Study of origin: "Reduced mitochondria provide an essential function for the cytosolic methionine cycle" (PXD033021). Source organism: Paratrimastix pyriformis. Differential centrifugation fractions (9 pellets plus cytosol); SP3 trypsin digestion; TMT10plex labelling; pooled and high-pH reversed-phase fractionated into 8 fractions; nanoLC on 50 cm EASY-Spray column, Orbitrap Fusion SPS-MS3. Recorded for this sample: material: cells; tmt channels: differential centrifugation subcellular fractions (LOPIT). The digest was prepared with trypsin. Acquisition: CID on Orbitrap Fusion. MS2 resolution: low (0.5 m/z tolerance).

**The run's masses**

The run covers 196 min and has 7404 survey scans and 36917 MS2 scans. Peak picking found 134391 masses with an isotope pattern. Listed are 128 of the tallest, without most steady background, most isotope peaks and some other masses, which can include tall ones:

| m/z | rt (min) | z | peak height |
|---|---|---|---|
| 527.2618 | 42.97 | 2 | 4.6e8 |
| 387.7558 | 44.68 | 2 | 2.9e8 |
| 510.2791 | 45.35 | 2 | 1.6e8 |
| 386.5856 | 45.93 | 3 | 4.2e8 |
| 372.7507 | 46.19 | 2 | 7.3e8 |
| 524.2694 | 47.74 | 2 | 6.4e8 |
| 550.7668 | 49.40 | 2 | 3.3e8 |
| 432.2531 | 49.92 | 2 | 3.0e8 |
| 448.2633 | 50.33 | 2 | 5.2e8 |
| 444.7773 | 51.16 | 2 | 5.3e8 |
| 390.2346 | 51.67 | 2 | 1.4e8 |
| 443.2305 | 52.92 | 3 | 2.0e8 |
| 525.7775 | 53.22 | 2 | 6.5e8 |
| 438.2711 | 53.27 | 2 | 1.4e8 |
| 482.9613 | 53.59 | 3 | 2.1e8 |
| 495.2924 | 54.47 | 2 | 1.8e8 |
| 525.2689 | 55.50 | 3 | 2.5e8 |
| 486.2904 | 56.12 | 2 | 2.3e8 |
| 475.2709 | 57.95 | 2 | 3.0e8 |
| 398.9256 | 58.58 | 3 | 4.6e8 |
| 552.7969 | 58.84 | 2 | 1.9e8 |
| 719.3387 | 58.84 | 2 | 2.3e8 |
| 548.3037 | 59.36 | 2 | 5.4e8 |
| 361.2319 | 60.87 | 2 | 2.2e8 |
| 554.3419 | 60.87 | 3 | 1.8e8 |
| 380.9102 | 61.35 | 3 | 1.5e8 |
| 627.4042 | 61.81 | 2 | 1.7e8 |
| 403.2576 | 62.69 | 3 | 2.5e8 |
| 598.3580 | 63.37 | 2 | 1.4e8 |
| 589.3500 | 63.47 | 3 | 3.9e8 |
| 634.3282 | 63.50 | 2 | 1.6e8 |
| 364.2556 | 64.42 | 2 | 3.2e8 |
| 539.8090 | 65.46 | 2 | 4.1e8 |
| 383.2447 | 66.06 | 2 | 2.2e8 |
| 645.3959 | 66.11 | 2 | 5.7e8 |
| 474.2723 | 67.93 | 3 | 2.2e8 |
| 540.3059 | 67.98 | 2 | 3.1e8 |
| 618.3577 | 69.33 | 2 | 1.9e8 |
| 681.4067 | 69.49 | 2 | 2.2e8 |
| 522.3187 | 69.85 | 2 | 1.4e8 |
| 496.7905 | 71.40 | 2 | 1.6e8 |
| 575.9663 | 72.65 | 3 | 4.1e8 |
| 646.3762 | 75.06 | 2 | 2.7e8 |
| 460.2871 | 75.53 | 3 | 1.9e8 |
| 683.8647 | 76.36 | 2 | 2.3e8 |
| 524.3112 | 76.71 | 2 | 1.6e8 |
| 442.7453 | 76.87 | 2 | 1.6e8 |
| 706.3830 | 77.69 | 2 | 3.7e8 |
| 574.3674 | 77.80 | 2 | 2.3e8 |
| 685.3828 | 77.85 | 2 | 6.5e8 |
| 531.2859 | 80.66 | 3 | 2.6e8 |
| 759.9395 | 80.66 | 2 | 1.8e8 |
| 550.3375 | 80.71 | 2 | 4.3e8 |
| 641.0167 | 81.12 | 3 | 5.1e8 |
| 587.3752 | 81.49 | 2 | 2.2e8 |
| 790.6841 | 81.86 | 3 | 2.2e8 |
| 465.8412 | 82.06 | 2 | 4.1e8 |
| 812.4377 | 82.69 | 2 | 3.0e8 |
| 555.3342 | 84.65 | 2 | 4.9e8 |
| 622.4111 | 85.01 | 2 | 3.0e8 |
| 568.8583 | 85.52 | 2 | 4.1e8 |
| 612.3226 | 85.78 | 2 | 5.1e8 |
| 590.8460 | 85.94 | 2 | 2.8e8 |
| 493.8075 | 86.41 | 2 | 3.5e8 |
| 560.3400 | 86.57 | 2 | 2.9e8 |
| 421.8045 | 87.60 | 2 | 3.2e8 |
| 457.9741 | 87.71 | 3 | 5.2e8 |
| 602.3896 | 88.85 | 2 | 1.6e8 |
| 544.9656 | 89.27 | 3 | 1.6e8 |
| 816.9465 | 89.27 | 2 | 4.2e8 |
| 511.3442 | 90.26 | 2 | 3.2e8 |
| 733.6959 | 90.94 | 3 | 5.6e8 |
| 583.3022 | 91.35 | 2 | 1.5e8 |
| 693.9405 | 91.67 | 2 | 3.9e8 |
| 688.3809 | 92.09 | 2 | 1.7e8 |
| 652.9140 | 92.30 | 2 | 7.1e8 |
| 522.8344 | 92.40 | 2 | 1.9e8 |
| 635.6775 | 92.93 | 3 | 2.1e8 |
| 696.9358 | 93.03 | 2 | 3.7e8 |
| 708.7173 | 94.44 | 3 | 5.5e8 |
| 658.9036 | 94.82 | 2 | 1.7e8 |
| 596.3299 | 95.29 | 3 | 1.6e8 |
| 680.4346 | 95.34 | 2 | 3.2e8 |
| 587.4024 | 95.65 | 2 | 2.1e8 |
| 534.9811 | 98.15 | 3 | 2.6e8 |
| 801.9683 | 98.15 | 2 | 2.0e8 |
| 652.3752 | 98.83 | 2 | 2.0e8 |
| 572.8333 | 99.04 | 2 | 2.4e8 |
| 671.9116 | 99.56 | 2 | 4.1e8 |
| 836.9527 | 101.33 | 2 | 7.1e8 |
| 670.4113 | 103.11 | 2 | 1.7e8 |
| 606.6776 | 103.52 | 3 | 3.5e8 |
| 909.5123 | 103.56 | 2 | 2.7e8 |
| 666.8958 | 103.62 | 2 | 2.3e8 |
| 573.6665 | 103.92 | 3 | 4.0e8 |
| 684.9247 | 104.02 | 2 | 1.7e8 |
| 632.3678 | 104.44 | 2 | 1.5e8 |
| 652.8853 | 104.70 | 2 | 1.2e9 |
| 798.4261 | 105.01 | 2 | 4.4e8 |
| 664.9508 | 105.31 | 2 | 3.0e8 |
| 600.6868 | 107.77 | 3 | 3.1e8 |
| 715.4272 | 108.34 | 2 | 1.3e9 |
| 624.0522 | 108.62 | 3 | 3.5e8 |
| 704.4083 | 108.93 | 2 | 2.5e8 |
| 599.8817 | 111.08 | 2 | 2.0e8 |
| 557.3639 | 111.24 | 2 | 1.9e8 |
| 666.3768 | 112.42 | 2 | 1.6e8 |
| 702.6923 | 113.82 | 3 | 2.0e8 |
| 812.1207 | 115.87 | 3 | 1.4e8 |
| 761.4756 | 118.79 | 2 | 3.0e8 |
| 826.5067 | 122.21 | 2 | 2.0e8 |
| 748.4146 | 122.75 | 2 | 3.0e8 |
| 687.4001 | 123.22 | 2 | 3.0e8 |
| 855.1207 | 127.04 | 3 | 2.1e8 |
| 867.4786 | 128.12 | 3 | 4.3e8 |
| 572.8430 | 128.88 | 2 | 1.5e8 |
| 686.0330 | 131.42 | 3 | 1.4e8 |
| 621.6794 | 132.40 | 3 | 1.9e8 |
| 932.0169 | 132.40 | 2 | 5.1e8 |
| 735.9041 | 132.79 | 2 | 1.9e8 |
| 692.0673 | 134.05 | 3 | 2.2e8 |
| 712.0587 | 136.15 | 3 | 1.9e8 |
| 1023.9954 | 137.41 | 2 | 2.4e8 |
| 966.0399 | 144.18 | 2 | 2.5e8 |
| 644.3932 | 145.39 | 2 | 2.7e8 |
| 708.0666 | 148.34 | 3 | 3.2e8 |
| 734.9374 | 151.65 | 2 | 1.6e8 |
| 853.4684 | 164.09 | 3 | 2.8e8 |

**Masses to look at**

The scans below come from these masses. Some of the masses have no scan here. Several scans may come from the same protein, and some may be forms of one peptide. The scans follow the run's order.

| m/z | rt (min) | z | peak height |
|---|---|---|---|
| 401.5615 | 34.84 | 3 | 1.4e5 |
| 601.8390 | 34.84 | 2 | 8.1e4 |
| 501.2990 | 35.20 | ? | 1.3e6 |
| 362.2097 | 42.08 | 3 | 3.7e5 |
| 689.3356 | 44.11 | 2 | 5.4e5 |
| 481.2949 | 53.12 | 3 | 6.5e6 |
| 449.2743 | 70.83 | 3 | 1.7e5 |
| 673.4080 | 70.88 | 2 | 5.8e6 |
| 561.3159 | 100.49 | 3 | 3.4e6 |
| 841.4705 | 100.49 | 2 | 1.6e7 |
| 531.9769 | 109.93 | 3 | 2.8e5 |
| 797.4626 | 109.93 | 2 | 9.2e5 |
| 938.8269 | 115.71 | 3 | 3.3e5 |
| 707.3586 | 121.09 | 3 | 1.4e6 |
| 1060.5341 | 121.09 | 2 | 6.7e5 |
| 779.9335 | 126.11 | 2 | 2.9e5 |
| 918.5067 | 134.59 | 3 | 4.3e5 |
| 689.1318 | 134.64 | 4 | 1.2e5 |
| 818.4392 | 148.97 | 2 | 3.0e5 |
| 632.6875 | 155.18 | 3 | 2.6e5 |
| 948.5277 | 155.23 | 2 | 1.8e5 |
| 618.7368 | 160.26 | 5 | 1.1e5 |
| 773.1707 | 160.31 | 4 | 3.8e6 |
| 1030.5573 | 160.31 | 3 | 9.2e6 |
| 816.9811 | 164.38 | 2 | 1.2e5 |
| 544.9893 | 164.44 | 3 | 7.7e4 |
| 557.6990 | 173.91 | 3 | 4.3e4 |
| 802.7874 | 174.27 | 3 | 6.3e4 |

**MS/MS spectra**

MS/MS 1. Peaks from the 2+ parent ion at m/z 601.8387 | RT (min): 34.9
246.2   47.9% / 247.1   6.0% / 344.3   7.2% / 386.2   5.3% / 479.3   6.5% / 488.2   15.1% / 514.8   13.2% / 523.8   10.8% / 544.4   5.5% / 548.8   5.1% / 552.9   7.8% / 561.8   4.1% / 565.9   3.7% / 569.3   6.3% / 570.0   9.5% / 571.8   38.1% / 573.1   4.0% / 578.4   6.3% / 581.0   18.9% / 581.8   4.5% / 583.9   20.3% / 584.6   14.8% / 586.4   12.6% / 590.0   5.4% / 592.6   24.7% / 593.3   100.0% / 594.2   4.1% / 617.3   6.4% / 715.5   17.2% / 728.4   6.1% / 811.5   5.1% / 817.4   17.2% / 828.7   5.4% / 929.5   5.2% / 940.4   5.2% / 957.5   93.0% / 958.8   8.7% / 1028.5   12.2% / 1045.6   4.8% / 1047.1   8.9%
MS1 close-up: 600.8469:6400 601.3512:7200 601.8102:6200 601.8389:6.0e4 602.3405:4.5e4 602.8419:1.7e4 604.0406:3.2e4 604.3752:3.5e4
Peptide: [TMT6plex]-RAEEELAR
Reliability: 0.95
Protein: RING-type E3 ubiquitin transferase (PAPYR_8534, A0ABQ8UAG5)
Peak assignments:
246.2   47.9% (y2) / 247.1   6.0% (n/a) / 344.3   7.2% (n/a) / 386.2   5.3% (b1) / 479.3   6.5% (n/a) / 488.2   15.1% (y4) / 514.8   13.2% (b7++) / 523.8   10.8% (n/a) / 544.4   5.5% (n/a) / 548.8   5.1% (n/a) / 552.9   7.8% (n/a) / 561.8   4.1% (n/a) / 565.9   3.7% (n/a) / 569.3   6.3% (b3-NH3) / 570.0   9.5% (n/a) / 571.8   38.1% (n/a) / 573.1   4.0% (n/a) / 578.4   6.3% (n/a) / 581.0   18.9% (n/a) / 581.8   4.5% (n/a) / 583.9   20.3% (n/a) / 584.6   14.8% (n/a) / 586.4   12.6% (b3) / 590.0   5.4% (n/a) / 592.6   24.7% (n/a) / 593.3   100.0% (prec-H2O++) / 594.2   4.1% (n/a) / 617.3   6.4% (y5) / 715.5   17.2% (b4) / 728.4   6.1% (y6-H2O) / 811.5   5.1% (n/a) / 817.4   17.2% (y7) / 828.7   5.4% (n/a) / 929.5   5.2% (a6) / 940.4   5.2% (b6-NH3) / 957.5   93.0% (b6) / 958.8   8.7% (n/a) / 1028.5   12.2% (b7) / 1045.6   4.8% (n/a) / 1047.1   8.9% (n/a)

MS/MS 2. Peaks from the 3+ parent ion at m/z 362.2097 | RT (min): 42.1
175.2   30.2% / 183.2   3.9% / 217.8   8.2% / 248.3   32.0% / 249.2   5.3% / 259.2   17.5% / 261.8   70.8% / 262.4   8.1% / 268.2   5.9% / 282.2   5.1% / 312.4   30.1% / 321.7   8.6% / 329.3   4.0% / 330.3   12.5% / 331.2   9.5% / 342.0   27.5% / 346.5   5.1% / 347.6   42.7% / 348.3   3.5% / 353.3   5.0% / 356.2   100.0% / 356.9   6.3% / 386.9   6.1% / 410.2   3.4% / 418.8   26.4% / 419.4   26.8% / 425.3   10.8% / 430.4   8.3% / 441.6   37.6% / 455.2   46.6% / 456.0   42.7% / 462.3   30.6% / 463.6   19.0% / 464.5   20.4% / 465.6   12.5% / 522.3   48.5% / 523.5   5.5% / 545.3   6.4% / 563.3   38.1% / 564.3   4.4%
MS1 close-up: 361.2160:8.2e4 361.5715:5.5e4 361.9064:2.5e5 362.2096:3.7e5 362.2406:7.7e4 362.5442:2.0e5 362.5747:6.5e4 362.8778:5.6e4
Peptide: [TMT6plex]-TMTPIHR
Reliability: 0.99
Protein: Protein kinase domain-containing protein (PAPYR_478, A0ABQ8UTN7)
Peak assignments:
175.2   30.2% (y1) / 183.2   3.9% (n/a) / 217.8   8.2% (n/a) / 248.3   32.0% (n/a) / 249.2   5.3% (n/a) / 259.2   17.5% (n/a) / 261.8   70.8% (y4++) / 262.4   8.1% (n/a) / 268.2   5.9% (n/a) / 282.2   5.1% (n/a) / 312.4   30.1% (y5++) / 321.7   8.6% (b4-H2O++) / 329.3   4.0% (n/a) / 330.3   12.5% (n/a) / 331.2   9.5% (n/a) / 342.0   27.5% (n/a) / 346.5   5.1% (n/a) / 347.6   42.7% (n/a) / 348.3   3.5% (n/a) / 353.3   5.0% (n/a) / 356.2   100.0% (prec-H2O+++) / 356.9   6.3% (n/a) / 386.9   6.1% (n/a) / 410.2   3.4% (n/a) / 418.8   26.4% (n/a) / 419.4   26.8% (n/a) / 425.3   10.8% (y3) / 430.4   8.3% (n/a) / 441.6   37.6% (n/a) / 455.2   46.6% (n/a) / 456.0   42.7% (n/a) / 462.3   30.6% (b2) / 463.6   19.0% (n/a) / 464.5   20.4% (n/a) / 465.6   12.5% (n/a) / 522.3   48.5% (y4) / 523.5   5.5% (y4 isotope) / 545.3   6.4% (b3-H2O) / 563.3   38.1% (b3) / 564.3   4.4% (b3 isotope)

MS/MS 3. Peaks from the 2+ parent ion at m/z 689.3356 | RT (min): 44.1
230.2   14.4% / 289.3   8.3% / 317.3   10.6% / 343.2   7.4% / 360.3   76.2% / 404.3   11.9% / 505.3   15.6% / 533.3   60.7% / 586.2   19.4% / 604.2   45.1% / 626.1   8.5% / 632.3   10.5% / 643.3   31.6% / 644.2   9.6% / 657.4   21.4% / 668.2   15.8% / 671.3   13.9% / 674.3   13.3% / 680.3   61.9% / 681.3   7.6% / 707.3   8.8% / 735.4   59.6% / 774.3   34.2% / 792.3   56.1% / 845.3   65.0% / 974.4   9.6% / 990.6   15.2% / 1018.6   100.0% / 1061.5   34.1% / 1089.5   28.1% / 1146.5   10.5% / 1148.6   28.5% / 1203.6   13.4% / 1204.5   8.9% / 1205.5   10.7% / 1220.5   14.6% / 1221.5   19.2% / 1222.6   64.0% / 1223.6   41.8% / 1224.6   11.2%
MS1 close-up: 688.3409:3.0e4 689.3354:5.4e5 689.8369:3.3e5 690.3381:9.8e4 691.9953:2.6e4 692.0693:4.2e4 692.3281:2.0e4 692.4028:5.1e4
Peptide: [TMT6plex]-SSEAMGPEAGGR
Reliability: 0.99
Protein: Uncharacterized protein (PAPYR_9966, A0ABQ8U9M3)
Peak assignments:
230.2   14.4% (n/a) / 289.3   8.3% (y3 or a1) / 317.3   10.6% (b1) / 343.2   7.4% (y4-NH3) / 360.3   76.2% (y4) / 404.3   11.9% (b2) / 505.3   15.6% (a3) / 533.3   60.7% (b3) / 586.2   19.4% (y6 or b4-H2O) / 604.2   45.1% (b4) / 626.1   8.5% (n/a) / 632.3   10.5% (n/a) / 643.3   31.6% (y7) / 644.2   9.6% (y7 isotope) / 657.4   21.4% (n/a) / 668.2   15.8% (n/a) / 671.3   13.9% (n/a) / 674.3   13.3% (n/a) / 680.3   61.9% (prec-H2O++) / 681.3   7.6% (n/a) / 707.3   8.8% (a5) / 735.4   59.6% (b5) / 774.3   34.2% (y8) / 792.3   56.1% (b6) / 845.3   65.0% (y9) / 974.4   9.6% (y10) / 990.6   15.2% (n/a) / 1018.6   100.0% (b8) / 1061.5   34.1% (y11) / 1089.5   28.1% (b9) / 1146.5   10.5% (b10) / 1148.6   28.5% (n/a) / 1203.6   13.4% (b11) / 1204.5   8.9% (b11 isotope) / 1205.5   10.7% (n/a) / 1220.5   14.6% (n/a) / 1221.5   19.2% (n/a) / 1222.6   64.0% (n/a) / 1223.6   41.8% (n/a) / 1224.6   11.2% (n/a)

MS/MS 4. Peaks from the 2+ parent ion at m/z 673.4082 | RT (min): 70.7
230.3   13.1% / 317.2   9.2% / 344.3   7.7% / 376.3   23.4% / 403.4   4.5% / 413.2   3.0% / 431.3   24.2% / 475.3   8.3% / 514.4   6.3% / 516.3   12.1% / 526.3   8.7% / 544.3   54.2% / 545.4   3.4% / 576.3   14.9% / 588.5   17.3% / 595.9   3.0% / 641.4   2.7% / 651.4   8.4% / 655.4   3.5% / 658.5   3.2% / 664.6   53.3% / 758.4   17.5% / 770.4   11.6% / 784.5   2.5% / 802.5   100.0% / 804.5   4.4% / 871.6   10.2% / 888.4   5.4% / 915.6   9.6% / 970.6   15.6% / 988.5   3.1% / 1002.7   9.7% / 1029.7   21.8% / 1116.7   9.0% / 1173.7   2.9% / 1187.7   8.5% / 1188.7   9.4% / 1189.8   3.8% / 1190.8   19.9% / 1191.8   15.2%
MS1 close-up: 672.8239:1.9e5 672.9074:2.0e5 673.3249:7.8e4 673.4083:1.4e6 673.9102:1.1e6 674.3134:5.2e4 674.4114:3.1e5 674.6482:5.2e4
Peptide: [TMT6plex]-NSLPETVK[TMT6plex]
Reliability: 0.99
Protein: Eukaryotic translation initiation factor 6 (EIF6, A0ABQ8UQ46)
Peak assignments:
230.3   13.1% (n/a) / 317.2   9.2% (n/a) / 344.3   7.7% (b1) / 376.3   23.4% (y1) / 403.4   4.5% (a2) / 413.2   3.0% (b2-H2O) / 431.3   24.2% (b2) / 475.3   8.3% (y2) / 514.4   6.3% (n/a) / 516.3   12.1% (a3) / 526.3   8.7% (b3-H2O) / 544.3   54.2% (b3) / 545.4   3.4% (b3 isotope) / 576.3   14.9% (y3) / 588.5   17.3% (n/a) / 595.9   3.0% (n/a) / 641.4   2.7% (b4) / 651.4   8.4% (n/a) / 655.4   3.5% (n/a) / 658.5   3.2% (n/a) / 664.6   53.3% (prec-H2O++) / 758.4   17.5% (n/a) / 770.4   11.6% (b5) / 784.5   2.5% (y5-H2O) / 802.5   100.0% (y5) / 804.5   4.4% (n/a) / 871.6   10.2% (b6) / 888.4   5.4% (n/a) / 915.6   9.6% (y6) / 970.6   15.6% (b7) / 988.5   3.1% (n/a) / 1002.7   9.7% (y7) / 1029.7   21.8% (n/a) / 1116.7   9.0% (n/a) / 1173.7   2.9% (n/a) / 1187.7   8.5% (n/a) / 1188.7   9.4% (n/a) / 1189.8   3.8% (n/a) / 1190.8   19.9% (n/a) / 1191.8   15.2% (n/a)

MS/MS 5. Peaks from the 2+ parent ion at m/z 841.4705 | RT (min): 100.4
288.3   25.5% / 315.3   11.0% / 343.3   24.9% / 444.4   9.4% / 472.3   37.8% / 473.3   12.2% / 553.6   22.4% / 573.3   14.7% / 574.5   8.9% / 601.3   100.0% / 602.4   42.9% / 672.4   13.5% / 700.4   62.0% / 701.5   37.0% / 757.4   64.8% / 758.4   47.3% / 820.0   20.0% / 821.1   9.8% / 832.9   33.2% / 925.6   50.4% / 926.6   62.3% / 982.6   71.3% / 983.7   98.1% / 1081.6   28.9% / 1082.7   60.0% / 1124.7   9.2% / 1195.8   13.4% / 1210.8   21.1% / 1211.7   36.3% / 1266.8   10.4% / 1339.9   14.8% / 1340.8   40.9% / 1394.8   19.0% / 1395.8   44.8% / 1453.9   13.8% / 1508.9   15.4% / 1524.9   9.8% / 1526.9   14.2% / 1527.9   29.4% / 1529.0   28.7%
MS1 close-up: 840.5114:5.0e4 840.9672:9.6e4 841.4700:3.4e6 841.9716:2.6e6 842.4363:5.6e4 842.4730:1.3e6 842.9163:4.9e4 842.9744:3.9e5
Peptide: [TMT6plex]-LEEVGPPTAAAELR
Reliability: 0.90
Protein: Eukaryotic translation initiation factor 6 (EIF6, A0ABQ8UQ46)
Peak assignments:
288.3   25.5% (y2) / 315.3   11.0% (a1) / 343.3   24.9% (b1) / 444.4   9.4% (a2) / 472.3   37.8% (b2) / 473.3   12.2% (b2 isotope) / 553.6   22.4% (n/a) / 573.3   14.7% (a3) / 574.5   8.9% (n/a) / 601.3   100.0% (b3) / 602.4   42.9% (b3 isotope) / 672.4   13.5% (a4) / 700.4   62.0% (b4) / 701.5   37.0% (b4 isotope) / 757.4   64.8% (b5) / 758.4   47.3% (n/a) / 820.0   20.0% (n/a) / 821.1   9.8% (n/a) / 832.9   33.2% (prec-H2O++) / 925.6   50.4% (y9) / 926.6   62.3% (n/a) / 982.6   71.3% (y10) / 983.7   98.1% (n/a) / 1081.6   28.9% (y11) / 1082.7   60.0% (n/a) / 1124.7   9.2% (n/a) / 1195.8   13.4% (n/a) / 1210.8   21.1% (y12) / 1211.7   36.3% (n/a) / 1266.8   10.4% (n/a) / 1339.9   14.8% (y13) / 1340.8   40.9% (n/a) / 1394.8   19.0% (b12) / 1395.8   44.8% (n/a) / 1453.9   13.8% (n/a) / 1508.9   15.4% (n/a) / 1524.9   9.8% (n/a) / 1526.9   14.2% (n/a) / 1527.9   29.4% (n/a) / 1529.0   28.7% (n/a)

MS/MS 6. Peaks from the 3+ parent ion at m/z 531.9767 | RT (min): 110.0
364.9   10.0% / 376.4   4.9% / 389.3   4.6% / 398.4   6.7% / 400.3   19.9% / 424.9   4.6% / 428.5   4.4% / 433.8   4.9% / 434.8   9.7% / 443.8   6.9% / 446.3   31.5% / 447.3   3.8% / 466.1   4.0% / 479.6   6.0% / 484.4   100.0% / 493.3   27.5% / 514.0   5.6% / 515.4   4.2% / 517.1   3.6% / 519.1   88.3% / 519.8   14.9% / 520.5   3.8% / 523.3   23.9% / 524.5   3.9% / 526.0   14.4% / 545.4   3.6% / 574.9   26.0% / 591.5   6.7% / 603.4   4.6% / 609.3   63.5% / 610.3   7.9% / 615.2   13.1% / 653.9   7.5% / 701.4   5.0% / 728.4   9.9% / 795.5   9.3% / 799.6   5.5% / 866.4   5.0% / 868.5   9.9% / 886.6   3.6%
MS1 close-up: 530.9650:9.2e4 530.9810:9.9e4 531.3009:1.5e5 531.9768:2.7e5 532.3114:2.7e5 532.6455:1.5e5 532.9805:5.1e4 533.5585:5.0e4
Peptide: [TMT6plex]-GTGLGLASVYGTIR
Reliability: 0.99
Protein: histidine kinase (PAPYR_8512, A0ABQ8UAJ3)
Peak assignments:
364.9   10.0% (b6++) / 376.4   4.9% (n/a) / 389.3   4.6% (n/a) / 398.4   6.7% (y7++) / 400.3   19.9% (b7++) / 424.9   4.6% (n/a) / 428.5   4.4% (n/a) / 433.8   4.9% (y8++) / 434.8   9.7% (b8-H2O++) / 443.8   6.9% (b8++) / 446.3   31.5% (y4) / 447.3   3.8% (y4 isotope) / 466.1   4.0% (n/a) / 479.6   6.0% (n/a) / 484.4   100.0% (b9-H2O++) / 493.3   27.5% (b9++) / 514.0   5.6% (n/a) / 515.4   4.2% (n/a) / 517.1   3.6% (n/a) / 519.1   88.3% (y10++) / 519.8   14.9% (n/a) / 520.5   3.8% (n/a) / 523.3   23.9% (n/a) / 524.5   3.9% (n/a) / 526.0   14.4% (prec-H2O+++) / 545.4   3.6% (n/a) / 574.9   26.0% (b10++) / 591.5   6.7% (n/a) / 603.4   4.6% (b11++) / 609.3   63.5% (y5) / 610.3   7.9% (y5 isotope) / 615.2   13.1% (b5) / 653.9   7.5% (b12++) / 701.4   5.0% (n/a) / 728.4   9.9% (b6) / 795.5   9.3% (y7) / 799.6   5.5% (b7) / 866.4   5.0% (y8) / 868.5   9.9% (b8-H2O) / 886.6   3.6% (b8)

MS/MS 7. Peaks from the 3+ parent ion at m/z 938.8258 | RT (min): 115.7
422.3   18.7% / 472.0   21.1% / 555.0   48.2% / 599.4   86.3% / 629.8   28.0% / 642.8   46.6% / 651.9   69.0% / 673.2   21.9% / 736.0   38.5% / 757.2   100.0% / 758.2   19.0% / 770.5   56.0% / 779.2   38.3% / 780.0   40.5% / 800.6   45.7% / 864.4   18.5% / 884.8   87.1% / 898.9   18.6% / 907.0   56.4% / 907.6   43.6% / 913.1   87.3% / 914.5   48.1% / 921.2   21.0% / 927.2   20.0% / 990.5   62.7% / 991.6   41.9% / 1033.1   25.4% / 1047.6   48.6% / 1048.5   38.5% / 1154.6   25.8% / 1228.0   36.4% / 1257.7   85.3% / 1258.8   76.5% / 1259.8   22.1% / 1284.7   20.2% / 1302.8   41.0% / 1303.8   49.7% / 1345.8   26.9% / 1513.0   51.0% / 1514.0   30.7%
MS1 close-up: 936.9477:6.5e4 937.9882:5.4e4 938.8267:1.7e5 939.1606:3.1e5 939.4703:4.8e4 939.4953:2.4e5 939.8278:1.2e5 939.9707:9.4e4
Peptide: [TMT6plex]-FHSEIVTTASPASPLGPAATAAFADR
Reliability: 0.90
Protein: protein-tyrosine-phosphatase (PAPYR_8342, A0ABQ8UDJ4)
Peak assignments:
422.3   18.7% (b5++) / 472.0   21.1% (b6++) / 555.0   48.2% (n/a) / 599.4   86.3% (n/a) / 629.8   28.0% (n/a) / 642.8   46.6% (n/a) / 651.9   69.0% (b10++) / 673.2   21.9% (y14++) / 736.0   38.5% (b12++) / 757.2   100.0% (y16++) / 758.2   19.0% (n/a) / 770.5   56.0% (b13-H2O++) / 779.2   38.3% (b13++) / 780.0   40.5% (n/a) / 800.6   45.7% (y17++) / 864.4   18.5% (n/a) / 884.8   87.1% (b15++) / 898.9   18.6% (n/a) / 907.0   56.4% (n/a) / 907.6   43.6% (n/a) / 913.1   87.3% (b16++) / 914.5   48.1% (n/a) / 921.2   21.0% (n/a) / 927.2   20.0% (n/a) / 990.5   62.7% (y10) / 991.6   41.9% (y10 isotope) / 1033.1   25.4% (n/a) / 1047.6   48.6% (y11) / 1048.5   38.5% (y11 isotope) / 1154.6   25.8% (b22++) / 1228.0   36.4% (b23++) / 1257.7   85.3% (y13) / 1258.8   76.5% (y13 isotope) / 1259.8   22.1% (n/a) / 1284.7   20.2% (b10-H2O) / 1302.8   41.0% (b10) / 1303.8   49.7% (n/a) / 1345.8   26.9% (n/a) / 1513.0   51.0% (n/a) / 1514.0   30.7% (n/a)

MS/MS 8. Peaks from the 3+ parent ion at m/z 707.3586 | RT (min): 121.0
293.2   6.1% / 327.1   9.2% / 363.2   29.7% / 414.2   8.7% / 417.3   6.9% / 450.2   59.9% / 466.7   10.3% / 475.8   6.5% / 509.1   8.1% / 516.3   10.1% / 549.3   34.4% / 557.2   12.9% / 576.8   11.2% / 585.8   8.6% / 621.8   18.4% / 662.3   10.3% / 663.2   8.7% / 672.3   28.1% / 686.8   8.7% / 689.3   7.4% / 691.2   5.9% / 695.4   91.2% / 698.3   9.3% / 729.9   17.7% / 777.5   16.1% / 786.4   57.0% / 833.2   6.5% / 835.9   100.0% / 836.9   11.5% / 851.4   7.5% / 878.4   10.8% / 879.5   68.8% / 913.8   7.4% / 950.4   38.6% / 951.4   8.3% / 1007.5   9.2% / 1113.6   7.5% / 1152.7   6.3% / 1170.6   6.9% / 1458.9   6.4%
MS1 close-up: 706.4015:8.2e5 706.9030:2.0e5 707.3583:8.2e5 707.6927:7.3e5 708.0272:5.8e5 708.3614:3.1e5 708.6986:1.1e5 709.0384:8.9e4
Peptide: [TMT6plex]-LEEYSVYETDLVSSTR
Reliability: 0.99
Protein: Protein kinase domain-containing protein (PAPYR_478, A0ABQ8UTN7)
Peak assignments:
293.2   6.1% (n/a) / 327.1   9.2% (n/a) / 363.2   29.7% (y3) / 414.2   8.7% (n/a) / 417.3   6.9% (n/a) / 450.2   59.9% (y4) / 466.7   10.3% (n/a) / 475.8   6.5% (b6++) / 509.1   8.1% (n/a) / 516.3   10.1% (n/a) / 549.3   34.4% (y5) / 557.2   12.9% (n/a) / 576.8   11.2% (y10-H2O++) / 585.8   8.6% (y10++) / 621.8   18.4% (b8++) / 662.3   10.3% (y6) / 663.2   8.7% (n/a) / 672.3   28.1% (b9++) / 686.8   8.7% (n/a) / 689.3   7.4% (n/a) / 691.2   5.9% (n/a) / 695.4   91.2% (n/a) / 698.3   9.3% (n/a) / 729.9   17.7% (b10++) / 777.5   16.1% (y7) / 786.4   57.0% (b11++) / 833.2   6.5% (n/a) / 835.9   100.0% (b12++) / 836.9   11.5% (n/a) / 851.4   7.5% (b5) / 878.4   10.8% (y8) / 879.5   68.8% (b13++) / 913.8   7.4% (n/a) / 950.4   38.6% (b6) / 951.4   8.3% (b6 isotope) / 1007.5   9.2% (y9) / 1113.6   7.5% (b7) / 1152.7   6.3% (n/a) / 1170.6   6.9% (y10) / 1458.9   6.4% (b10)

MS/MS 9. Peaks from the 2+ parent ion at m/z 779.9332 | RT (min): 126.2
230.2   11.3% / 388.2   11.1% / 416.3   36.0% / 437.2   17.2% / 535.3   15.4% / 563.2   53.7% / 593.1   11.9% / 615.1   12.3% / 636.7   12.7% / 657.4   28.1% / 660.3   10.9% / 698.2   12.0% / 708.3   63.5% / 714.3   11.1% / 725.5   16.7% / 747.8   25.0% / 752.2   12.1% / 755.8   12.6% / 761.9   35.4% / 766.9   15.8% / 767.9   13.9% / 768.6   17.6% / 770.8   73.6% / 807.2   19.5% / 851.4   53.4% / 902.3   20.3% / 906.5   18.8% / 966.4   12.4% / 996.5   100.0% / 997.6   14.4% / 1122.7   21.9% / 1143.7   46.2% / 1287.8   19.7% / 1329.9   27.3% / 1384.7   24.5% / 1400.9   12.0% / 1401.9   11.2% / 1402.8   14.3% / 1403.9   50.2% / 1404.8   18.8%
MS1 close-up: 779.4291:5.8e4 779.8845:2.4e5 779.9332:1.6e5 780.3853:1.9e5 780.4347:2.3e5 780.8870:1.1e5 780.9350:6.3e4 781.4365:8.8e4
Peptide: [TMT6plex]-WFPLESAVQPR
Reliability: 0.99
Protein: RING-type E3 ubiquitin transferase (PAPYR_8534, A0ABQ8UAG5)
Peak assignments:
230.2   11.3% (n/a) / 388.2   11.1% (a1) / 416.3   36.0% (b1) / 437.2   17.2% (n/a) / 535.3   15.4% (a2) / 563.2   53.7% (b2) / 593.1   11.9% (n/a) / 615.1   12.3% (n/a) / 636.7   12.7% (n/a) / 657.4   28.1% (y6) / 660.3   10.9% (b3) / 698.2   12.0% (n/a) / 708.3   63.5% (n/a) / 714.3   11.1% (n/a) / 725.5   16.7% (n/a) / 747.8   25.0% (n/a) / 752.2   12.1% (n/a) / 755.8   12.6% (n/a) / 761.9   35.4% (n/a) / 766.9   15.8% (n/a) / 767.9   13.9% (n/a) / 768.6   17.6% (n/a) / 770.8   73.6% (prec-H2O++) / 807.2   19.5% (n/a) / 851.4   53.4% (n/a) / 902.3   20.3% (b5) / 906.5   18.8% (n/a) / 966.4   12.4% (n/a) / 996.5   100.0% (y9) / 997.6   14.4% (y9 isotope) / 1122.7   21.9% (n/a) / 1143.7   46.2% (y10) / 1287.8   19.7% (b9) / 1329.9   27.3% (n/a) / 1384.7   24.5% (b10) / 1400.9   12.0% (n/a) / 1401.9   11.2% (n/a) / 1402.8   14.3% (n/a) / 1403.9   50.2% (n/a) / 1404.8   18.8% (n/a)

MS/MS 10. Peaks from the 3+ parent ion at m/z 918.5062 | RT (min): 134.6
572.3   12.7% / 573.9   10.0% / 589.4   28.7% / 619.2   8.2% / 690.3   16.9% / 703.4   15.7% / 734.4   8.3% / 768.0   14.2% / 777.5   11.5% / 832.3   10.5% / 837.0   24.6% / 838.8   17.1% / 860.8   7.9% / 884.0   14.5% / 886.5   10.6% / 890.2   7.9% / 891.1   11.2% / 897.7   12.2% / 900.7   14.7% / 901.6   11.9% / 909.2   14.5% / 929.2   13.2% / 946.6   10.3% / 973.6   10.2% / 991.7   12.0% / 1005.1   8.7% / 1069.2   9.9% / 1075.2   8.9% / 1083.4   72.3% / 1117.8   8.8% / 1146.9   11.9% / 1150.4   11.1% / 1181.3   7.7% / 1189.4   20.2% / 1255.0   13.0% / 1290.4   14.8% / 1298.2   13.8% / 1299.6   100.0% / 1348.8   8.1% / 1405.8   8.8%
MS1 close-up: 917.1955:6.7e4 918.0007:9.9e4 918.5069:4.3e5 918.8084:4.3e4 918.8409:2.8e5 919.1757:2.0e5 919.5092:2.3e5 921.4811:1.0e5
Peptide: [TMT6plex]-FNQASITVEEMQSLK[TMT6plex]PVFAR
Reliability: 0.99
Protein: protein-tyrosine-phosphatase (PAPYR_8342, A0ABQ8UDJ4)
Peak assignments:
572.3   12.7% (y5-NH3) / 573.9   10.0% (y8++) / 589.4   28.7% (y5) / 619.2   8.2% (n/a) / 690.3   16.9% (b4) / 703.4   15.7% (y10++) / 734.4   8.3% (n/a) / 768.0   14.2% (y11++) / 777.5   11.5% (b5) / 832.3   10.5% (n/a) / 837.0   24.6% (n/a) / 838.8   17.1% (n/a) / 860.8   7.9% (n/a) / 884.0   14.5% (n/a) / 886.5   10.6% (n/a) / 890.2   7.9% (n/a) / 891.1   11.2% (n/a) / 897.7   12.2% (n/a) / 900.7   14.7% (n/a) / 901.6   11.9% (n/a) / 909.2   14.5% (n/a) / 929.2   13.2% (n/a) / 946.6   10.3% (y6) / 973.6   10.2% (b7-H2O) / 991.7   12.0% (b7) / 1005.1   8.7% (n/a) / 1069.2   9.9% (n/a) / 1075.2   8.9% (n/a) / 1083.4   72.3% (b15++) / 1117.8   8.8% (n/a) / 1146.9   11.9% (y8) / 1150.4   11.1% (n/a) / 1181.3   7.7% (b17++) / 1189.4   20.2% (y19++) / 1255.0   13.0% (b18++) / 1290.4   14.8% (b19++) / 1298.2   13.8% (n/a) / 1299.6   100.0% (n/a) / 1348.8   8.1% (b10) / 1405.8   8.8% (y10)

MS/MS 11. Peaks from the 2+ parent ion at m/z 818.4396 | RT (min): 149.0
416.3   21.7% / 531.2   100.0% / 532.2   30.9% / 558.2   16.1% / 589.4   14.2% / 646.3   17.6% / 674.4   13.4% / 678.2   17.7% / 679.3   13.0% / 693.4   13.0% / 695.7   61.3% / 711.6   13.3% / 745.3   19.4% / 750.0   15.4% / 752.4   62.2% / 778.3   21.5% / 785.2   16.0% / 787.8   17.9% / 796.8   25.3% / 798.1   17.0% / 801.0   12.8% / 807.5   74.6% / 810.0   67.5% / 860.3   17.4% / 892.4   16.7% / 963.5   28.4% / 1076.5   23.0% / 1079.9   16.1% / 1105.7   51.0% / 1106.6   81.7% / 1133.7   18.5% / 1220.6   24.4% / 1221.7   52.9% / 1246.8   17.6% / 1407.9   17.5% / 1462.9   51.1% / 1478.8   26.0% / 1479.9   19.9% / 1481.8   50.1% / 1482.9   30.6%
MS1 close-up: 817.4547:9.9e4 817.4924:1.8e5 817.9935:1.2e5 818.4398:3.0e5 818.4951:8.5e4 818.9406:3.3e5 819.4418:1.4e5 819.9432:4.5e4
Peptide: [TMT6plex]-WDFVNALGLTDR
Reliability: 0.90
Protein: RING-type E3 ubiquitin transferase (PAPYR_8534, A0ABQ8UAG5)
Peak assignments:
416.3   21.7% (b1) / 531.2   100.0% (b2) / 532.2   30.9% (b2 isotope) / 558.2   16.1% (n/a) / 589.4   14.2% (n/a) / 646.3   17.6% (n/a) / 674.4   13.4% (y6) / 678.2   17.7% (b3) / 679.3   13.0% (n/a) / 693.4   13.0% (n/a) / 695.7   61.3% (n/a) / 711.6   13.3% (n/a) / 745.3   19.4% (y7) / 750.0   15.4% (n/a) / 752.4   62.2% (n/a) / 778.3   21.5% (n/a) / 785.2   16.0% (n/a) / 787.8   17.9% (n/a) / 796.8   25.3% (n/a) / 798.1   17.0% (n/a) / 801.0   12.8% (n/a) / 807.5   74.6% (n/a) / 810.0   67.5% (n/a) / 860.3   17.4% (n/a) / 892.4   16.7% (n/a) / 963.5   28.4% (n/a) / 1076.5   23.0% (n/a) / 1079.9   16.1% (n/a) / 1105.7   51.0% (y10) / 1106.6   81.7% (n/a) / 1133.7   18.5% (n/a) / 1220.6   24.4% (y11) / 1221.7   52.9% (n/a) / 1246.8   17.6% (n/a) / 1407.9   17.5% (n/a) / 1462.9   51.1% (n/a) / 1478.8   26.0% (n/a) / 1479.9   19.9% (n/a) / 1481.8   50.1% (n/a) / 1482.9   30.6% (n/a)

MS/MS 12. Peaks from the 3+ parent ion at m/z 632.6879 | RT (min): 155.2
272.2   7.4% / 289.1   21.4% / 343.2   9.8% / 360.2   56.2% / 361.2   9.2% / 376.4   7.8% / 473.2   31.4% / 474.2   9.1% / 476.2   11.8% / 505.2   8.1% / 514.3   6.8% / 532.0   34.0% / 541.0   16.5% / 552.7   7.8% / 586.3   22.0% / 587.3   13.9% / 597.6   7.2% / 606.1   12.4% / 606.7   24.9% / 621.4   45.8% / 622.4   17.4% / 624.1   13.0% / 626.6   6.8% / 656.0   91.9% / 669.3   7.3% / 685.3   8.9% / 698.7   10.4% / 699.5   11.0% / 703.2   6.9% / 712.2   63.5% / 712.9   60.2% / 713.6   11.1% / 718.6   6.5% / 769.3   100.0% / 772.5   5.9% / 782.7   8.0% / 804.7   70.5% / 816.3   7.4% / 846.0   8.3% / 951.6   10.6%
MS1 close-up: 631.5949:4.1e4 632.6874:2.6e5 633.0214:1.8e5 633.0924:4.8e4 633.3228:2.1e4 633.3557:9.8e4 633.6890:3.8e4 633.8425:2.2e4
Peptide: [TMT6plex]-TTLSAFTEMVLLANR
Reliability: 0.99
Protein: EKC/KEOPS complex subunit PCC1/LAGE3 (PAPYR_89, A0ABQ8UUU7)
Peak assignments:
272.2   7.4% (y2-NH3) / 289.1   21.4% (y2) / 343.2   9.8% (y6++ or y3-NH3) / 360.2   56.2% (y3) / 361.2   9.2% (y3 isotope) / 376.4   7.8% (n/a) / 473.2   31.4% (y4) / 474.2   9.1% (y4 isotope) / 476.2   11.8% (b7++) / 505.2   8.1% (n/a) / 514.3   6.8% (n/a) / 532.0   34.0% (b8-H2O++) / 541.0   16.5% (b8++) / 552.7   7.8% (n/a) / 586.3   22.0% (y5) / 587.3   13.9% (n/a) / 597.6   7.2% (n/a) / 606.1   12.4% (n/a) / 606.7   24.9% (b9++) / 621.4   45.8% (n/a) / 622.4   17.4% (n/a) / 624.1   13.0% (n/a) / 626.6   6.8% (n/a) / 656.0   91.9% (b10++) / 669.3   7.3% (n/a) / 685.3   8.9% (y6) / 698.7   10.4% (n/a) / 699.5   11.0% (n/a) / 703.2   6.9% (n/a) / 712.2   63.5% (b11++) / 712.9   60.2% (n/a) / 713.6   11.1% (n/a) / 718.6   6.5% (n/a) / 769.3   100.0% (b12++) / 772.5   5.9% (n/a) / 782.7   8.0% (n/a) / 804.7   70.5% (b13++) / 816.3   7.4% (y7) / 846.0   8.3% (n/a) / 951.6   10.6% (b7)

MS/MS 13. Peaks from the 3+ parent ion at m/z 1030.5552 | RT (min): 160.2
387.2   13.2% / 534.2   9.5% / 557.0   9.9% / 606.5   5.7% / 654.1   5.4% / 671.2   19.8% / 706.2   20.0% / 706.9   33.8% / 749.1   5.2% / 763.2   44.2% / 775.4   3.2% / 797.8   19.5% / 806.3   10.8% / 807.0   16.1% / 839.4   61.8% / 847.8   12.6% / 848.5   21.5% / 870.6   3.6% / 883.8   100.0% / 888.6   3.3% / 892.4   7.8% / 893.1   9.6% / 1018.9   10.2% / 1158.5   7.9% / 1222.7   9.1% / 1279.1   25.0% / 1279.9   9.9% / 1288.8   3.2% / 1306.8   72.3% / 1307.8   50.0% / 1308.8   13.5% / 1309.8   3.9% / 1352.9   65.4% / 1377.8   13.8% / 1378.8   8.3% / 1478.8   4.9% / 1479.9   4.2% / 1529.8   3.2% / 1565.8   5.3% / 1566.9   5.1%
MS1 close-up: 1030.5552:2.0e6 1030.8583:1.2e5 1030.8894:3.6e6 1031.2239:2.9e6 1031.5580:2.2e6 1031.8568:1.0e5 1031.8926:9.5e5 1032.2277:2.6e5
Peptide: [TMT6plex]-VLFTHVADVEALSTAPGTYLQLFPDR
Reliability: 0.90
Protein: Aconitate hydratase, mitochondrial (PAPYR_5378, A0ABQ8UQ67)
Peak assignments:
387.2   13.2% (y3) / 534.2   9.5% (y4) / 557.0   9.9% (b8++) / 606.5   5.7% (b9++) / 654.1   5.4% (y11++) / 671.2   19.8% (b10++) / 706.2   20.0% (n/a) / 706.9   33.8% (n/a) / 749.1   5.2% (n/a) / 763.2   44.2% (b12++) / 775.4   3.2% (y6) / 797.8   19.5% (b13-H2O++) / 806.3   10.8% (b13++) / 807.0   16.1% (n/a) / 839.4   61.8% (n/a) / 847.8   12.6% (n/a) / 848.5   21.5% (n/a) / 870.6   3.6% (y7-H2O) / 883.8   100.0% (y24+++ or b15-H2O++) / 888.6   3.3% (y7) / 892.4   7.8% (b15++) / 893.1   9.6% (n/a) / 1018.9   10.2% (n/a) / 1158.5   7.9% (b20++) / 1222.7   9.1% (n/a) / 1279.1   25.0% (b22++) / 1279.9   9.9% (n/a) / 1288.8   3.2% (y11-H2O) / 1306.8   72.3% (y11) / 1307.8   50.0% (y11 isotope) / 1308.8   13.5% (n/a) / 1309.8   3.9% (n/a) / 1352.9   65.4% (n/a) / 1377.8   13.8% (y12) / 1378.8   8.3% (y12 isotope) / 1478.8   4.9% (y13) / 1479.9   4.2% (y13 isotope) / 1529.8   3.2% (n/a) / 1565.8   5.3% (y14) / 1566.9   5.1% (y14 isotope)

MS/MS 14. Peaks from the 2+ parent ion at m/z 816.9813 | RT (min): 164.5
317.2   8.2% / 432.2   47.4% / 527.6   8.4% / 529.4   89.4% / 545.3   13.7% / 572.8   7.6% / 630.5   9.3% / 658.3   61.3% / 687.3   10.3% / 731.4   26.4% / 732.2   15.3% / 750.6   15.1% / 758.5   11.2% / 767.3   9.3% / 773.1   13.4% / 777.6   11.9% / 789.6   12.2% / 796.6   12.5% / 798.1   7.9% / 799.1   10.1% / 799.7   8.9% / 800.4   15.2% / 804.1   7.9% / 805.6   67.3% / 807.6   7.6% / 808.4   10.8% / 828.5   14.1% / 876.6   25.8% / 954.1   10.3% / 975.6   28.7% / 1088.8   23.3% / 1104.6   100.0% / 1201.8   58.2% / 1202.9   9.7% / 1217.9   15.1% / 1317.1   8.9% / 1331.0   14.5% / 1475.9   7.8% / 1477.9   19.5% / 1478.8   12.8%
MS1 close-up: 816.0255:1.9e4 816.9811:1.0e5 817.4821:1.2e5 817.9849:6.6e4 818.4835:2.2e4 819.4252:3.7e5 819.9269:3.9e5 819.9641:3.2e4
Peptide: [TMT6plex]-SDLLFALDLIQR
Reliability: 0.99
Protein: RING-type E3 ubiquitin transferase (PAPYR_8534, A0ABQ8UAG5)
Peak assignments:
317.2   8.2% (b1) / 432.2   47.4% (b2) / 527.6   8.4% (n/a) / 529.4   89.4% (y4) / 545.3   13.7% (b3) / 572.8   7.6% (n/a) / 630.5   9.3% (a4) / 658.3   61.3% (b4) / 687.3   10.3% (n/a) / 731.4   26.4% (n/a) / 732.2   15.3% (n/a) / 750.6   15.1% (n/a) / 758.5   11.2% (n/a) / 767.3   9.3% (n/a) / 773.1   13.4% (n/a) / 777.6   11.9% (n/a) / 789.6   12.2% (n/a) / 796.6   12.5% (n/a) / 798.1   7.9% (n/a) / 799.1   10.1% (n/a) / 799.7   8.9% (n/a) / 800.4   15.2% (n/a) / 804.1   7.9% (n/a) / 805.6   67.3% (b5) / 807.6   7.6% (n/a) / 808.4   10.8% (n/a) / 828.5   14.1% (y7) / 876.6   25.8% (b6) / 954.1   10.3% (n/a) / 975.6   28.7% (y8) / 1088.8   23.3% (y9) / 1104.6   100.0% (b8) / 1201.8   58.2% (y10) / 1202.9   9.7% (y10 isotope) / 1217.9   15.1% (n/a) / 1317.1   8.9% (n/a) / 1331.0   14.5% (n/a) / 1475.9   7.8% (n/a) / 1477.9   19.5% (n/a) / 1478.8   12.8% (n/a)

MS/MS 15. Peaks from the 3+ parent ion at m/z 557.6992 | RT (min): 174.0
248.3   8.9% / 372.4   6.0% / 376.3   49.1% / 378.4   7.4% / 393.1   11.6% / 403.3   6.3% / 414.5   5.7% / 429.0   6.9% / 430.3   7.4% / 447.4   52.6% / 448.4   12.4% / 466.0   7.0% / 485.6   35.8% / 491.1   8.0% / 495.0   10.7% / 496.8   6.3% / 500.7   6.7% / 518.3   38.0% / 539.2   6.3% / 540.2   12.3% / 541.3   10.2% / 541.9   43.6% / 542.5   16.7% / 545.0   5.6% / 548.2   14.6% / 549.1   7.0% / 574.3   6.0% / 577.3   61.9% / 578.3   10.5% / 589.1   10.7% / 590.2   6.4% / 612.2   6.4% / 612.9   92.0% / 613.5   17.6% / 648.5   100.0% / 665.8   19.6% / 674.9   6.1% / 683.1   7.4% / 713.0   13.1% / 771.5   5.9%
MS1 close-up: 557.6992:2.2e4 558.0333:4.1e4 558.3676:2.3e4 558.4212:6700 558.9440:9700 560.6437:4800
Peptide: [TMT6plex]-DLLATLILAAAK[TMT6plex]
Reliability: 0.90
Protein: Uncharacterized protein (PAPYR_3128, A0ABQ8UMW1)
Peak assignments:
248.3   8.9% (n/a) / 372.4   6.0% (n/a) / 376.3   49.1% (y1) / 378.4   7.4% (n/a) / 393.1   11.6% (n/a) / 403.3   6.3% (n/a) / 414.5   5.7% (n/a) / 429.0   6.9% (b6++) / 430.3   7.4% (n/a) / 447.4   52.6% (y2) / 448.4   12.4% (y2 isotope) / 466.0   7.0% (n/a) / 485.6   35.8% (b7++) / 491.1   8.0% (n/a) / 495.0   10.7% (n/a) / 496.8   6.3% (n/a) / 500.7   6.7% (n/a) / 518.3   38.0% (y3) / 539.2   6.3% (n/a) / 540.2   12.3% (n/a) / 541.3   10.2% (n/a) / 541.9   43.6% (b8++) / 542.5   16.7% (n/a) / 545.0   5.6% (n/a) / 548.2   14.6% (n/a) / 549.1   7.0% (n/a) / 574.3   6.0% (n/a) / 577.3   61.9% (b9++) / 578.3   10.5% (n/a) / 589.1   10.7% (y4) / 590.2   6.4% (n/a) / 612.2   6.4% (n/a) / 612.9   92.0% (b10++) / 613.5   17.6% (n/a) / 648.5   100.0% (b11++) / 665.8   19.6% (n/a) / 674.9   6.1% (n/a) / 683.1   7.4% (n/a) / 713.0   13.1% (n/a) / 771.5   5.9% (n/a)

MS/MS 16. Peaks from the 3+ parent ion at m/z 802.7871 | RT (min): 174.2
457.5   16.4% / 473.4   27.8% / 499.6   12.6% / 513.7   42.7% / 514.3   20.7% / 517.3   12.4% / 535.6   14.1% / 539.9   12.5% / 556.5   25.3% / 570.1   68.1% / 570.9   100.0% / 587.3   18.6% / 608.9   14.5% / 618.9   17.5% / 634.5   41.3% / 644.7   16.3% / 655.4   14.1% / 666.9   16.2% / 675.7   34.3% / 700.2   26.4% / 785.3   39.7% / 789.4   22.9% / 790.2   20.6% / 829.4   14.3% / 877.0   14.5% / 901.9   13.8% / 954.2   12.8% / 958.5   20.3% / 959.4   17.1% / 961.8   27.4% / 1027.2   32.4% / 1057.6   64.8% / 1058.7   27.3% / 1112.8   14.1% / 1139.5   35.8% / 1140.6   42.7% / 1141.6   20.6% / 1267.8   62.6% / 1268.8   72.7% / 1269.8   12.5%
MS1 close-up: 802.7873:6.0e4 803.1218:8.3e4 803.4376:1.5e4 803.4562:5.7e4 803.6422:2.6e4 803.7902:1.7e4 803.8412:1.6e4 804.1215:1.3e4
Peptide: [TMT6plex]-RPGDEELIPIVEELAEVLR
Reliability: 0.99
Protein: NAD kinase (PAPYR_7855, A0ABQ8UEG8)
Peak assignments:
457.5   16.4% (b6++) / 473.4   27.8% (n/a) / 499.6   12.6% (n/a) / 513.7   42.7% (b7++) / 514.3   20.7% (n/a) / 517.3   12.4% (n/a) / 535.6   14.1% (n/a) / 539.9   12.5% (n/a) / 556.5   25.3% (n/a) / 570.1   68.1% (n/a) / 570.9   100.0% (n/a) / 587.3   18.6% (y5) / 608.9   14.5% (n/a) / 618.9   17.5% (b9++) / 634.5   41.3% (y11++) / 644.7   16.3% (n/a) / 655.4   14.1% (b4) / 666.9   16.2% (n/a) / 675.7   34.3% (b10++) / 700.2   26.4% (y6) / 785.3   39.7% (n/a) / 789.4   22.9% (b12++) / 790.2   20.6% (n/a) / 829.4   14.3% (y7) / 877.0   14.5% (n/a) / 901.9   13.8% (n/a) / 954.2   12.8% (n/a) / 958.5   20.3% (y8) / 959.4   17.1% (n/a) / 961.8   27.4% (n/a) / 1027.2   32.4% (n/a) / 1057.6   64.8% (y9) / 1058.7   27.3% (y9 isotope) / 1112.8   14.1% (n/a) / 1139.5   35.8% (b8) / 1140.6   42.7% (n/a) / 1141.6   20.6% (n/a) / 1267.8   62.6% (y11) / 1268.8   72.7% (n/a) / 1269.8   12.5% (n/a)

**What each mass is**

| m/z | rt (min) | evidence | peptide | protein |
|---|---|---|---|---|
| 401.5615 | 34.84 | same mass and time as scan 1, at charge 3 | [TMT6plex]-RAEEELAR | RING-type E3 ubiquitin transferase (A0ABQ8UAG5) |
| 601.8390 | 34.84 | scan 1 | [TMT6plex]-RAEEELAR | RING-type E3 ubiquitin transferase (A0ABQ8UAG5) |
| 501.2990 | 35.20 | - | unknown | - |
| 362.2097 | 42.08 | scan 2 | [TMT6plex]-TMTPIHR | Protein kinase domain-containing protein (A0ABQ8UTN7) |
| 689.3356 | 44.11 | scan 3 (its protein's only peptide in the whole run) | [TMT6plex]-SSEAMGPEAGGR | Uncharacterized protein (A0ABQ8U9M3) (rests on one peptide) |
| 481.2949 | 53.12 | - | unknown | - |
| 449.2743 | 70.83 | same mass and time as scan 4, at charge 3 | [TMT6plex]-NSLPETVK[TMT6plex] | EIF6 |
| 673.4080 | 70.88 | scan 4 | [TMT6plex]-NSLPETVK[TMT6plex] | EIF6 |
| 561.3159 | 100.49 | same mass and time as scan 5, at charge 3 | [TMT6plex]-LEEVGPPTAAAELR | EIF6 |
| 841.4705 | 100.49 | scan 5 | [TMT6plex]-LEEVGPPTAAAELR | EIF6 |
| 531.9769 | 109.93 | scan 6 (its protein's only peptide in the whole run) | [TMT6plex]-GTGLGLASVYGTIR | histidine kinase (A0ABQ8UAJ3) (rests on one peptide) |
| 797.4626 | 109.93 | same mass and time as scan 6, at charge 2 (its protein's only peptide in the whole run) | [TMT6plex]-GTGLGLASVYGTIR | histidine kinase (A0ABQ8UAJ3) (rests on one peptide) |
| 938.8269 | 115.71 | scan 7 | [TMT6plex]-FHSEIVTTASPASPLGPAATAAFADR | protein-tyrosine-phosphatase (A0ABQ8UDJ4) |
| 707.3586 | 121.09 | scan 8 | [TMT6plex]-LEEYSVYETDLVSSTR | Protein kinase domain-containing protein (A0ABQ8UTN7) |
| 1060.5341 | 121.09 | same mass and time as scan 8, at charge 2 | [TMT6plex]-LEEYSVYETDLVSSTR | Protein kinase domain-containing protein (A0ABQ8UTN7) |
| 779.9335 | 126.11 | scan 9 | [TMT6plex]-WFPLESAVQPR | RING-type E3 ubiquitin transferase (A0ABQ8UAG5) |
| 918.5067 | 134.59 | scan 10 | [TMT6plex]-FNQASITVEEMQSLK[TMT6plex]PVFAR | protein-tyrosine-phosphatase (A0ABQ8UDJ4) |
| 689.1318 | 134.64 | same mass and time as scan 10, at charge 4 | [TMT6plex]-FNQASITVEEMQSLK[TMT6plex]PVFAR | protein-tyrosine-phosphatase (A0ABQ8UDJ4) |
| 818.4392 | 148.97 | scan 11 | [TMT6plex]-WDFVNALGLTDR | RING-type E3 ubiquitin transferase (A0ABQ8UAG5) |
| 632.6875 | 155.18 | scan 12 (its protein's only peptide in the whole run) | [TMT6plex]-TTLSAFTEMVLLANR | EKC/KEOPS complex subunit PCC1/LAGE3 (A0ABQ8UUU7) (rests on one peptide) |
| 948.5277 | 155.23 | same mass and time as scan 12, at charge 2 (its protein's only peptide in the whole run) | [TMT6plex]-TTLSAFTEMVLLANR | EKC/KEOPS complex subunit PCC1/LAGE3 (A0ABQ8UUU7) (rests on one peptide) |
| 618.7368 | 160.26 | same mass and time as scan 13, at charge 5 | [TMT6plex]-VLFTHVADVEALSTAPGTYLQLFPDR | Aconitate hydratase, mitochondrial (A0ABQ8UQ67) |
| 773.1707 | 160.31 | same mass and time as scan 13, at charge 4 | [TMT6plex]-VLFTHVADVEALSTAPGTYLQLFPDR | Aconitate hydratase, mitochondrial (A0ABQ8UQ67) |
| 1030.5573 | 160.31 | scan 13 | [TMT6plex]-VLFTHVADVEALSTAPGTYLQLFPDR | Aconitate hydratase, mitochondrial (A0ABQ8UQ67) |
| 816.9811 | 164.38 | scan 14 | [TMT6plex]-SDLLFALDLIQR | RING-type E3 ubiquitin transferase (A0ABQ8UAG5) |
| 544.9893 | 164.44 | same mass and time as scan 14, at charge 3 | [TMT6plex]-SDLLFALDLIQR | RING-type E3 ubiquitin transferase (A0ABQ8UAG5) |
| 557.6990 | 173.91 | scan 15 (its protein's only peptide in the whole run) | [TMT6plex]-DLLATLILAAAK[TMT6plex] | Uncharacterized protein (A0ABQ8UMW1) (rests on one peptide) |
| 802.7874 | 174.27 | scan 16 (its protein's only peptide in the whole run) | [TMT6plex]-RPGDEELIPIVEELAEVLR | NAD kinase (A0ABQ8UEG8) (rests on one peptide) |

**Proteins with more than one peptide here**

- Scans 1, 9, 11 and 14: 4 peptides of RING-type E3 ubiquitin transferase (PAPYR_8534, A0ABQ8UAG5). These scans cover residues 700-711, 763-774, 1527-1534 and 1899-1909 of its 1965 residues.
- Scans 2 and 8: 2 peptides of Protein kinase domain-containing protein (PAPYR_478, A0ABQ8UTN7). These scans cover residues 252-267 and 444-450 of its 509 residues.
- Scans 4 and 5: 2 peptides of Eukaryotic translation initiation factor 6 (EIF6, A0ABQ8UQ46). These scans cover residues 85-92 and 223-236 of its 243 residues.
- Scans 7 and 10: 2 peptides of protein-tyrosine-phosphatase (PAPYR_8342, A0ABQ8UDJ4). These scans cover residues 845-864 and 882-907 of its 1071 residues.